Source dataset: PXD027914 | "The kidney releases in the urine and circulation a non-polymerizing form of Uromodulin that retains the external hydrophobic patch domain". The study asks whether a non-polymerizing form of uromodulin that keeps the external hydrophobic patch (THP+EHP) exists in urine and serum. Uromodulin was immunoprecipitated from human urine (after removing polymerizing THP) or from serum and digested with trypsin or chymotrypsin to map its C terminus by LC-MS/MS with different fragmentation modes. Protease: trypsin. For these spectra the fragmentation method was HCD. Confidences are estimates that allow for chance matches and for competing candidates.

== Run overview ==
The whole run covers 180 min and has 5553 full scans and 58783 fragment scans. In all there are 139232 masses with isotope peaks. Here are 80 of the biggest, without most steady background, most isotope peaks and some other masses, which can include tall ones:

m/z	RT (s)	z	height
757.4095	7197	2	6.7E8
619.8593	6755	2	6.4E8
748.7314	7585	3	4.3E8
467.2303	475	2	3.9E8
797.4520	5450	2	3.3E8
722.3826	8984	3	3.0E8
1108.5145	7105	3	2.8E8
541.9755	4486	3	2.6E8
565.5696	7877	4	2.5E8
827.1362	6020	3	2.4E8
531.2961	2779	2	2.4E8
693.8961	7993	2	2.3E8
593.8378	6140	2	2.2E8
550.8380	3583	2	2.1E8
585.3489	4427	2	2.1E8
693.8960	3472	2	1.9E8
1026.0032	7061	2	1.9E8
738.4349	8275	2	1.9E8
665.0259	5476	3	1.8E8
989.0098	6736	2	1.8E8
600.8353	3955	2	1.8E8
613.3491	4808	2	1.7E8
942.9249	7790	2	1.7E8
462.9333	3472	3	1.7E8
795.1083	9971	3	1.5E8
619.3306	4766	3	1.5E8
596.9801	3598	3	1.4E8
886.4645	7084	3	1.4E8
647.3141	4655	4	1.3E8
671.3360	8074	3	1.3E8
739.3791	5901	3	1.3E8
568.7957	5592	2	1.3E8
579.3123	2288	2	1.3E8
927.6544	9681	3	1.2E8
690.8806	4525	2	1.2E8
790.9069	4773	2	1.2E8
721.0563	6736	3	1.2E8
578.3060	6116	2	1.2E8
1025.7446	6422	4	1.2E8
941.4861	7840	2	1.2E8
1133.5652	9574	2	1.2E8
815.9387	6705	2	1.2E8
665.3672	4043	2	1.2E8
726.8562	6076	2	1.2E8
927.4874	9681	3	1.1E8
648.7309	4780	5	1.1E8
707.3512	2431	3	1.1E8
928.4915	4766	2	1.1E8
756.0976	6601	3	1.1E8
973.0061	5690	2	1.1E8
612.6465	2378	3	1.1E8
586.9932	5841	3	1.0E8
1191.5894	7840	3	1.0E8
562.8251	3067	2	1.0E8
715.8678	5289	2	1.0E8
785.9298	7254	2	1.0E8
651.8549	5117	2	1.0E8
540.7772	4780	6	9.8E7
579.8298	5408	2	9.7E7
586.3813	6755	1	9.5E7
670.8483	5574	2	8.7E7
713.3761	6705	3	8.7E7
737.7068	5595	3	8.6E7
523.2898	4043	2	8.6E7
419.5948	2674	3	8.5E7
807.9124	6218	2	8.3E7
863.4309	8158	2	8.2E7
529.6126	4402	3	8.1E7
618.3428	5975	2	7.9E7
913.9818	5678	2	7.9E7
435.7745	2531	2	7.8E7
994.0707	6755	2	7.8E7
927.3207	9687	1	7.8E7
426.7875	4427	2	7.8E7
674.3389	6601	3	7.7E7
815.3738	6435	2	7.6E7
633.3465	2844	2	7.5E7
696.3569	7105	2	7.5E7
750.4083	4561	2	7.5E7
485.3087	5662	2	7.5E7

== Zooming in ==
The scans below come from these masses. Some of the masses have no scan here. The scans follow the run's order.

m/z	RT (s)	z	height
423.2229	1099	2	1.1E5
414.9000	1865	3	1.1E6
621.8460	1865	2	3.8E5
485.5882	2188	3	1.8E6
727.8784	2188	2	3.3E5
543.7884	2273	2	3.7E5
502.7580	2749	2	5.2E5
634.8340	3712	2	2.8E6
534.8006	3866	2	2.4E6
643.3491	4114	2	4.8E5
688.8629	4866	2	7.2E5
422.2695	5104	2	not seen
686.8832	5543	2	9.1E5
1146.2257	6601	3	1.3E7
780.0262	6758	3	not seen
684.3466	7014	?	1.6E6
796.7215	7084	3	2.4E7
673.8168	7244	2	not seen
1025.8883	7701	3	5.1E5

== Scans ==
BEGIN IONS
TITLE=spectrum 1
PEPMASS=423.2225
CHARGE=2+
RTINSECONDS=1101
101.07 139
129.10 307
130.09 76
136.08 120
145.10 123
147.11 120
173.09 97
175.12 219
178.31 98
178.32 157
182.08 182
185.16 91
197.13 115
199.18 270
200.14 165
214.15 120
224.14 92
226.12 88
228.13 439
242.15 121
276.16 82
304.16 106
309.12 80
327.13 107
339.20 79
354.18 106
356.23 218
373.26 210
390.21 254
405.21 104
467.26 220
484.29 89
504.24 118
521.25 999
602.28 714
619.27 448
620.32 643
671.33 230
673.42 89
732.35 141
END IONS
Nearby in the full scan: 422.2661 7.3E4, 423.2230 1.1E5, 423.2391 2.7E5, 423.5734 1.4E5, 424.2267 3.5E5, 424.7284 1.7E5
Fragment ions:
619.27,y5
199.18,a2
175.12,y1
732.35,y6
504.24,y4
304.16,y2
Best match: LLDAEER
ID confidence: highly likely
Competing matches: none close

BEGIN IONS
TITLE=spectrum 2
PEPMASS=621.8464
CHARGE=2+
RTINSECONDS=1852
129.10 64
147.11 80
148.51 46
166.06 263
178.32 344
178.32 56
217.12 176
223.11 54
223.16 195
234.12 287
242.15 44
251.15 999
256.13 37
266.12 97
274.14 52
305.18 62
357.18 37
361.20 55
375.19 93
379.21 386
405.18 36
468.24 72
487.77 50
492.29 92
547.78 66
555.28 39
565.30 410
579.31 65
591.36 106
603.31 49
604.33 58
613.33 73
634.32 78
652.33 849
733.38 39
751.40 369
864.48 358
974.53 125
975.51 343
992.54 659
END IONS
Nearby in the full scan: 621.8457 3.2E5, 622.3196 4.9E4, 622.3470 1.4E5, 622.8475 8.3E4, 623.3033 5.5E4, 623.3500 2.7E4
Fragment ions:
251.15,b2
652.33,y6
992.54,y9
565.30,y10^2
379.21,b3
751.40,y7
864.48,y8
975.51,y9-NH3
223.16,a2
974.53,y9-H2O
591.36,b5
266.12,int HQ
492.29,b4
147.11,y1
634.32,y6-H2O
613.33,prec-NH3^2
468.24,y4
129.10,y1-H2O
305.18,y3
361.20,b3-H2O
487.77,y9-H2O^2
242.15,int QI
555.28,y5
733.38,y7-H2O
405.18,int PSYG
Best match: LHQIVPSYGTK
ID confidence: almost certain
Competing matches: none close

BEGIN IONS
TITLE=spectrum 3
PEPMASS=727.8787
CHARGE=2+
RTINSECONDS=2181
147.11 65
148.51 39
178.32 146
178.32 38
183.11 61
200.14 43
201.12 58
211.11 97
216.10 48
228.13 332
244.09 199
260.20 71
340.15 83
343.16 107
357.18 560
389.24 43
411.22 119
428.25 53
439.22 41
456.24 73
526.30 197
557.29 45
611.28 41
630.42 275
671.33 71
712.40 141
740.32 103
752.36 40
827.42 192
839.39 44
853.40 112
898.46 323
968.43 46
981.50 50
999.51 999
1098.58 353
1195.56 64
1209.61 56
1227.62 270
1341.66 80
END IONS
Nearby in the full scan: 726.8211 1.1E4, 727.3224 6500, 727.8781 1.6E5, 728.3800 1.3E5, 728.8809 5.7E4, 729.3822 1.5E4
Fragment ions:
999.51,y9
357.18,b3
1098.58,y10
228.13,b2
898.46,y8
1227.62,y11
244.09,int NE
526.30,y4
827.42,y7
712.40,y6
343.16,int NEV
211.11,b2-NH3
340.15,b3-NH3
1341.66,y12
456.24,b4
671.33,y12^2
260.20,y2
147.11,y1
1195.56,b11
183.11,int VT-H2O
201.12,int VT
1209.61,y11-H2O
428.25,a4
981.50,y9-H2O
216.10,int NE-CO
557.29,b5
389.24,y3
200.14,a2
439.22,b4-NH3
Best match: INEVTADSVHEIK
ID confidence: almost certain
Competing matches: none close

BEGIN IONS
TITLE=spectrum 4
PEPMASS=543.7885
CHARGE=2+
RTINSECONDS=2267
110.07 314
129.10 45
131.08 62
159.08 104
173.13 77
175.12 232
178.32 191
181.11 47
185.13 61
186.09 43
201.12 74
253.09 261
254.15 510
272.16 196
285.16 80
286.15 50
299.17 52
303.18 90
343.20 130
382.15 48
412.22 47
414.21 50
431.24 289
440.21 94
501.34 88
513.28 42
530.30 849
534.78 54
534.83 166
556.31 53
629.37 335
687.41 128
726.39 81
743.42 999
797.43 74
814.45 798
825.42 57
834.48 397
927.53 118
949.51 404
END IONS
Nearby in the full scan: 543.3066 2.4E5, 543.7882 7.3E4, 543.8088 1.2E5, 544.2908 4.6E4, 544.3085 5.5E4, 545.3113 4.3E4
Fragment ions:
949.51,y8
834.48,y7
110.07,H immonium
253.09,b2
175.12,y1
687.41,y6
534.78,prec-H2O^2
382.15,b3-H2O
Best match: HDFTVNVVR
ID confidence: almost certain
Competing matches: none close
Probably co-isolated: ASLANVVQQR, 2+, precursor 543.31. Ions: b2 159.08, b3 272.16, y2 303.18, b4 343.20, y3 431.24, y4 530.30, b6 556.31, y5 629.37, y6 743.42, y7 814.45, y8 927.53

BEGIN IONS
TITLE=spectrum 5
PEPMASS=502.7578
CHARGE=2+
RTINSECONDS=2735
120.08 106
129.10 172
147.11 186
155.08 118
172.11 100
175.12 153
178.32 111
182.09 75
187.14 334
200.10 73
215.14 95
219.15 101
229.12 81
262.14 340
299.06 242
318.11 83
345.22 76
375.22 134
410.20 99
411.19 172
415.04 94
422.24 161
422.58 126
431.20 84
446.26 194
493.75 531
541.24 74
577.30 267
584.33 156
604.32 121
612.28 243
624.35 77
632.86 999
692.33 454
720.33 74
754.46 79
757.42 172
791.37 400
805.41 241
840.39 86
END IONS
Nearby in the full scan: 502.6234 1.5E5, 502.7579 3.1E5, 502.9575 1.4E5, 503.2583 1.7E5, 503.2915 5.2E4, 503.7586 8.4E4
Fragment ions:
493.75,prec-H2O^2
692.33,y6
262.14,y2
577.30,y5
612.28,b6-H2O
805.41,y7
446.26,y4
147.11,y1
411.19,b4-NH3
129.10,y1-H2O
375.22,y3
172.11,a2
410.20,b4-H2O
840.39,b8-H2O
431.20,int ALDM
318.11,int DMA
229.12,int LD
182.09,b2-H2O
541.24,b5-H2O
200.10,b2
Best match: QALDMAIDK
ID confidence: almost certain
Competing matches: none close

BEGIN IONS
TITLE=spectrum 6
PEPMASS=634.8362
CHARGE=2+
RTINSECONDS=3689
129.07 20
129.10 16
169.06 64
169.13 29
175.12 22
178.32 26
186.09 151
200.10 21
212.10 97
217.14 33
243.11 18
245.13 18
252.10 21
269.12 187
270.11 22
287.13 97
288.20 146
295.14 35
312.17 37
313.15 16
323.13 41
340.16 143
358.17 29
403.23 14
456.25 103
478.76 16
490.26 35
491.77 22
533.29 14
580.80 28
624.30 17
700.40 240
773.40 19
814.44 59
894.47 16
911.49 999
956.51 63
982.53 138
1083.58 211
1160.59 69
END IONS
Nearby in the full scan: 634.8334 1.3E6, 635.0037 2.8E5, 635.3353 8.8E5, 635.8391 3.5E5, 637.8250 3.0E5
Fragment ions:
911.49,y8
700.40,y6
1083.58,y10
269.12,b3-H2O
186.09,b2
288.20,y2
340.16,b4-H2O
982.53,y9
456.25,y8^2
287.13,b3
212.10,int PN
169.06,b2-NH3
814.44,y7
490.26,y4
358.17,b4
270.11,b3-NH3
491.77,y9^2
175.12,y1
624.30,int PNPLSD
894.47,y8-NH3
403.23,y3
533.29,y10-H2O^2
Best match: GQTAPNPLSDLR
ID confidence: almost certain
Competing matches: none close

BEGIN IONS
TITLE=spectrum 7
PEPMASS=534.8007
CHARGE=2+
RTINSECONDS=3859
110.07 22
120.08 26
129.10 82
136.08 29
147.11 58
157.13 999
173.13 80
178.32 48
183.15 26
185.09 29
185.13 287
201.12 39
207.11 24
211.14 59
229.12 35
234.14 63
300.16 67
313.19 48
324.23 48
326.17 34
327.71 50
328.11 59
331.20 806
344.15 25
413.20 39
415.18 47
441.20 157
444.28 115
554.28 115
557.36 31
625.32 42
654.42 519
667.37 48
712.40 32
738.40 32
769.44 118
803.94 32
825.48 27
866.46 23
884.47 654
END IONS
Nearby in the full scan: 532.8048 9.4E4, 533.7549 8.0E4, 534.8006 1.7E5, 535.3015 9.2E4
Fragment ions:
157.13,a2
331.20,y3
884.47,y8
654.42,y6
185.13,b2
441.20,int IDDP
769.44,y7
444.28,y4
129.10,y1-H2O
300.16,b3
234.14,y2
328.11,int DDP
211.14,int PL
147.11,y1
327.71,y6^2
324.23,int PLL
313.19,y3-H2O
415.18,b4
625.32,b6
201.12,int ID-CO
229.12,int ID
326.17,int DPL
738.40,b7
557.36,y5
185.09,int PS
183.15,int PL-CO
344.15,int IDD
866.46,y8-H2O
Best match: AIDDPLLPSK
ID confidence: almost certain
Competing matches: none close

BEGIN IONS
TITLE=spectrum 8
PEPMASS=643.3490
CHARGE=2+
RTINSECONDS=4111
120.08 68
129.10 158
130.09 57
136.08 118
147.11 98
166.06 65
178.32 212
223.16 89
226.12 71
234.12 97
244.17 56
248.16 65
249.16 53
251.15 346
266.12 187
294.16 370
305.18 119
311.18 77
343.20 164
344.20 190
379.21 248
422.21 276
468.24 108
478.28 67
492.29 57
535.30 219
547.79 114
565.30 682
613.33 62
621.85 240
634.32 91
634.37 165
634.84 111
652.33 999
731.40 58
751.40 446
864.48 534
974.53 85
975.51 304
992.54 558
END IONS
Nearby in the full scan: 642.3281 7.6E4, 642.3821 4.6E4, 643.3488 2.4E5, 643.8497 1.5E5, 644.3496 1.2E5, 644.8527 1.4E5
Compared with scan 2, this peptide measures about 43.01 Da heavier. Recurring here: that scan's y1, y3, y4, y6, y7, y8, y9 and y10^2. Moved by the same mass: scan 2's b2 to 294.16, b3 to 422.21, b4 to 535.30, b5 to 634.37.
Fragment ions:
652.33,y6
565.30,y10^2
992.54,y9
864.48,y8
751.40,y7
294.16,b2
975.51,y9-NH3
422.21,b3
379.21,int HQI
535.30,b4
266.12,int HQ
634.37,b5
129.10,a1
305.18,y3
136.08,Y immonium
634.84,prec-NH3^2
468.24,y4
147.11,y1
634.32,y6-H2O
974.53,y9-H2O
478.28,int HQIV
248.16,y2
130.09,y1-NH3
Best match: [Carbamyl]-LHQIVPSYGTK
ID confidence: highly likely
Competing matches: none close

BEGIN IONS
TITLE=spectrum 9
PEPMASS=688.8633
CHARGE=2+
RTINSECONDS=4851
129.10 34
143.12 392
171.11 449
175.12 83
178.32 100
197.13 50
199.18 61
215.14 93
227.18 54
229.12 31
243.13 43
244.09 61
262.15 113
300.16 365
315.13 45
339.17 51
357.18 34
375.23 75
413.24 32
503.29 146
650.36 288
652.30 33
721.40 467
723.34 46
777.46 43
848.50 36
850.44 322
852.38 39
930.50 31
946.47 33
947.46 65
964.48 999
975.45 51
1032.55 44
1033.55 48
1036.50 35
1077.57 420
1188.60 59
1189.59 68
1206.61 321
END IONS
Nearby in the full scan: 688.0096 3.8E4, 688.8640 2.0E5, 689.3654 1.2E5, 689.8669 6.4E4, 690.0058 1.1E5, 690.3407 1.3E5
Fragment ions:
964.48,y8
721.40,y6
171.11,b2
1077.57,y9
143.12,a2
300.16,b3
850.44,y7
1206.61,y10
650.36,y5
503.29,y4
262.15,y2
215.14,int EI-CO
175.12,y1
375.23,y3
1189.59,y10-NH3
947.46,y8-NH3
244.09,int NE
1188.60,y10-H2O
339.17,int EIN-H2O
315.13,int NEA
243.13,int EI
357.18,int EIN
946.47,y8-H2O
413.24,b4
229.12,int VE
Best match: AVEINEAFQISR
ID confidence: almost certain
Competing matches: none close

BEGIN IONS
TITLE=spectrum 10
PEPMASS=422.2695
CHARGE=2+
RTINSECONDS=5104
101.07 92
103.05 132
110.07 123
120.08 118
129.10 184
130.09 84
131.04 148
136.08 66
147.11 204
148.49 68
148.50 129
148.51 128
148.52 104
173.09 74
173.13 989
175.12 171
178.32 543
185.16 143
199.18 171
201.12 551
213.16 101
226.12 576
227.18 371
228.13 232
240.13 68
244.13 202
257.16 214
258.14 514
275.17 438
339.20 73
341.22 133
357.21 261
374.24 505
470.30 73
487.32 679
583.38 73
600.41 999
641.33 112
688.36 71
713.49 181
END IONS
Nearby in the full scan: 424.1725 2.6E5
Fragment ions:
600.41,y5
487.32,y4
226.12,b2-H2O
258.14,y2-NH3
374.24,y3
275.17,y2
227.18,int LL
357.21,b3
228.13,int VQ
257.16,y2-H2O
147.11,y1
244.13,b2
129.10,y1-H2O
713.49,y6
199.18,int LL-CO
131.04,b1
185.16,int LV-CO
341.22,int LVQ
103.05,a1
213.16,int LV
101.07,Q immonium
130.09,y1-NH3
583.38,y5-NH3
339.20,b3-H2O
470.30,b4
Best match: [Carbamyl]-SLLLVQK
ID confidence: highly likely
Competing matches: none close

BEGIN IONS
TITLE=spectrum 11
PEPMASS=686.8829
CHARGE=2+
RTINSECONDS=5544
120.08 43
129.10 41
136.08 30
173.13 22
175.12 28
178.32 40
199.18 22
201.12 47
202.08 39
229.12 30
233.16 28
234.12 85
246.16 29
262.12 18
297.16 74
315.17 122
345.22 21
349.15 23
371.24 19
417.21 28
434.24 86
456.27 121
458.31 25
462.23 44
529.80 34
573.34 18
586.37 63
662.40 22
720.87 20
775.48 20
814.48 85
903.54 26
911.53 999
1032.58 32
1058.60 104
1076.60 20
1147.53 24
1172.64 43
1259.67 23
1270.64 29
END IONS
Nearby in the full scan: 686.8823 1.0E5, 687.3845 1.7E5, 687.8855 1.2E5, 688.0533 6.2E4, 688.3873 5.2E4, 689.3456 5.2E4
Fragment ions:
911.53,y8
315.17,b3
456.27,y8^2
1058.60,y9
434.24,a4
814.48,y7
234.12,int NF-CO
297.16,b3-H2O
586.37,y5
201.12,b2
462.23,b4
120.08,F immonium
1172.64,y10
202.08,int SN
529.80,y9^2
246.16,y2
175.12,y1
458.31,y4
1259.67,y11
349.15,int SNF
173.13,a2
345.22,y3
262.12,int NF
Best match: LSNFPEVQLVAR
ID confidence: almost certain
Competing matches: none close
Probably co-isolated: DLLEQLYKPVR, 2+, precursor 687.39. Ions: b2 229.12, y3 371.24, y5 662.40, y6 775.48, y7 903.54, y8 1032.58

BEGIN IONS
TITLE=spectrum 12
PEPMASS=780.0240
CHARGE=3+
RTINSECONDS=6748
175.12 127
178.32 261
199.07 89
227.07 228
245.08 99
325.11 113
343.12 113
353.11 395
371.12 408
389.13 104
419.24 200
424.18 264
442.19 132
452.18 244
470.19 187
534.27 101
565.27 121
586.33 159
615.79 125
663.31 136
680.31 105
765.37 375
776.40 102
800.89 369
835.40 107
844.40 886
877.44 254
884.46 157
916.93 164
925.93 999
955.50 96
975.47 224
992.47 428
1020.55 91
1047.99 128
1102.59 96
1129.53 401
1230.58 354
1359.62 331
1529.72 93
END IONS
Fragment ions:
925.93,y16^2
844.40,y15^2
992.47,y8
371.12,b4-H2O
1129.53,y9
765.37,y13^2
800.89,y14^2
1230.58,y10
1359.62,y11
877.44,y7
227.07,b2-H2O
975.47,y17^2
419.24,y3
470.19,b5-H2O
916.93,y16-H2O^2
663.31,y5
175.12,y1
615.79,y10^2
565.27,y9^2
835.40,y15-H2O^2
680.31,y11^2
389.13,b4
776.40,y6
534.27,y4
245.08,b2
1529.72,y13
Best match: EDGSVYSAGIETHDTIEDMLR
ID confidence: almost certain
Competing matches: none close

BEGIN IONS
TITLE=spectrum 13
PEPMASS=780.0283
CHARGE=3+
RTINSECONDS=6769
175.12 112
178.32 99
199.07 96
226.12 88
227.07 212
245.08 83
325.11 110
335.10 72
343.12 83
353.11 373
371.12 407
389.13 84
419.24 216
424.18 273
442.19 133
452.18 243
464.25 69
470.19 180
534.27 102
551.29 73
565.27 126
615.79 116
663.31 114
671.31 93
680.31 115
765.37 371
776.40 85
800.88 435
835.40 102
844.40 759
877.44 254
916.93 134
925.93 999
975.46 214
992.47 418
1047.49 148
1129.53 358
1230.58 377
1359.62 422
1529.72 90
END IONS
Same precursor as scan 12 and at about the same time. Recurring here: scan 12's y11, y11^2, y13, y13^2, y14^2, y15^2, y16^2 and y17^2.
Fragment ions:
925.93,y16^2
844.40,y15^2
800.88,y14^2
1359.62,y11
992.47,y8
371.12,b4-H2O
1230.58,y10
765.37,y13^2
1129.53,y9
877.44,y7
419.24,y3
975.46,y17^2
227.07,b2-H2O
470.19,b5-H2O
1047.49,y19^2
916.93,y16-H2O^2
565.27,y9^2
615.79,y10^2
680.31,y11^2
663.31,y5
175.12,y1
835.40,y15-H2O^2
534.27,y4
671.31,y11-H2O^2
1529.72,y13
776.40,y6
389.13,b4
245.08,b2
Best match: EDGSVYSAGIETHDTIEDMLR
ID confidence: highly likely
Competing matches: none close

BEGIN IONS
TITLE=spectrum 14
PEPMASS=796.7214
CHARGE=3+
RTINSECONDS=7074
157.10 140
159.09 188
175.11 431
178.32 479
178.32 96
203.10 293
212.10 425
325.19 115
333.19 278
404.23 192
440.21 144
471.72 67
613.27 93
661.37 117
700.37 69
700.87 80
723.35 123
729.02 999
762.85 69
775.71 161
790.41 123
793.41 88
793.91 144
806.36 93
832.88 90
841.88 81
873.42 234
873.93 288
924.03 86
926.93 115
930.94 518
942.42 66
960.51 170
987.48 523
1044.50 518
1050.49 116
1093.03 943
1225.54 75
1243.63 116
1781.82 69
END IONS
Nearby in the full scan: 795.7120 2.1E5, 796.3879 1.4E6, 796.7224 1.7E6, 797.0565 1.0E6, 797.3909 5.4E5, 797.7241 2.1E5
Fragment ions: no ion series assigned
Best match: unknown
Some peaks fit a peptide that may have been co-isolated: TTPNLDC[Carbamidomethyl]WRPADAVESAVAWK, 3+, precursor 796.39. Ions: b2 203.10, y2 333.19, y3 404.23, y6 661.37, y7 790.41, y9 960.51, y12 1243.63

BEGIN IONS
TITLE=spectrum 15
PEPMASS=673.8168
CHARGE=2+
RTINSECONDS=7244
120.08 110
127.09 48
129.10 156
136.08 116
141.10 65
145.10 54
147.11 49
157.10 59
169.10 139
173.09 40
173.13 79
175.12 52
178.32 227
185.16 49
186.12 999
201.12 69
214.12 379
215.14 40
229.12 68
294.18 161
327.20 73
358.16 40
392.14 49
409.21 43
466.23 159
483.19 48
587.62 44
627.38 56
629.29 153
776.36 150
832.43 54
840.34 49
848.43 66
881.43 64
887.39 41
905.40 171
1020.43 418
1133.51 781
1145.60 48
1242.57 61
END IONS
Fragment ions:
186.12,a2
1133.51,y9
1020.43,y8
214.12,b2
905.40,y7
294.18,y2
466.23,y4
129.10,y1-H2O
629.29,y5
776.36,y6
136.08,Y immonium
120.08,F immonium
327.20,b3
201.12,int LD-CO
229.12,int LD
147.11,y1
392.14,int DEF
483.19,int FYGD
409.21,y3
887.39,y7-H2O
358.16,int LDE
Best match: NVLDEFYGDFK
ID confidence: almost certain
Competing matches: none close

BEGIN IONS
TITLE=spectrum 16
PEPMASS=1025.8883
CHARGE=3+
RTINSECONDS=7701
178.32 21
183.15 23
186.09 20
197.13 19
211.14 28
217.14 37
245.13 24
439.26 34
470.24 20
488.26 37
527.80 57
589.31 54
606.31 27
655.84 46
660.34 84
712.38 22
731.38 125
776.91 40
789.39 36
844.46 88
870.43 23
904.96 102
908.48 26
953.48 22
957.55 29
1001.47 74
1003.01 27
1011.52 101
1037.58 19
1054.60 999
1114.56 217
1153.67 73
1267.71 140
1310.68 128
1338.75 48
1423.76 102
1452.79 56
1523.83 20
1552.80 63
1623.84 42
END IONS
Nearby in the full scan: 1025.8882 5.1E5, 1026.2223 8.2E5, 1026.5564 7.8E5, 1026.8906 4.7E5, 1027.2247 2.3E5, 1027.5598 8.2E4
Fragment ions:
1054.60,y11
1114.56,b10
1267.71,y13
1310.68,b12
731.38,y8
904.96,b17^2
1423.76,b13
1011.52,b19^2
844.46,y9
660.34,y7
1001.47,b9
1153.67,y12
1552.80,b14
527.80,y11^2
1452.79,y15
589.31,y6
1338.75,y14
655.84,b12^2
1623.84,b15
776.91,b14^2
217.14,a2
488.26,y5
789.39,b7
439.26,int PVIE
957.55,y10
211.14,int IP
606.31,b11^2
1003.01,b19-NH3^2
245.13,b2
183.15,int IP-CO
712.38,b13^2
953.48,b18-NH3^2
186.09,int AN
470.24,int SERP
1523.83,y16
1037.58,y11-NH3
197.13,int PV
Best match: MIATSERPDIPVIEANANVPLLAATGNAAR
ID confidence: highly likely
Competing matches: none close

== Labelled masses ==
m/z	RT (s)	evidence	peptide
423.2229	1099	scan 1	LLDAEER
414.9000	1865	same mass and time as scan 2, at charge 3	LHQIVPSYGTK
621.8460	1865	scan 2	LHQIVPSYGTK
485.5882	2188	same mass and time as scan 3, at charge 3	INEVTADSVHEIK
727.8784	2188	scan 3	INEVTADSVHEIK
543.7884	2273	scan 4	HDFTVNVVR
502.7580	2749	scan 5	QALDMAIDK
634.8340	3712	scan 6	GQTAPNPLSDLR
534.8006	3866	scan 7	AIDDPLLPSK
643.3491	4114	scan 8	[Carbamyl]-LHQIVPSYGTK
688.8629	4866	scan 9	AVEINEAFQISR
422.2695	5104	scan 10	[Carbamyl]-SLLLVQK
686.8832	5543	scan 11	LSNFPEVQLVAR
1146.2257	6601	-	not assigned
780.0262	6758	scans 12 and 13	EDGSVYSAGIETHDTIEDMLR
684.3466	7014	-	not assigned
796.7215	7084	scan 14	not assigned
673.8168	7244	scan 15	NVLDEFYGDFK
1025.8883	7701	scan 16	MIATSERPDIPVIEANANVPLLAATGNAAR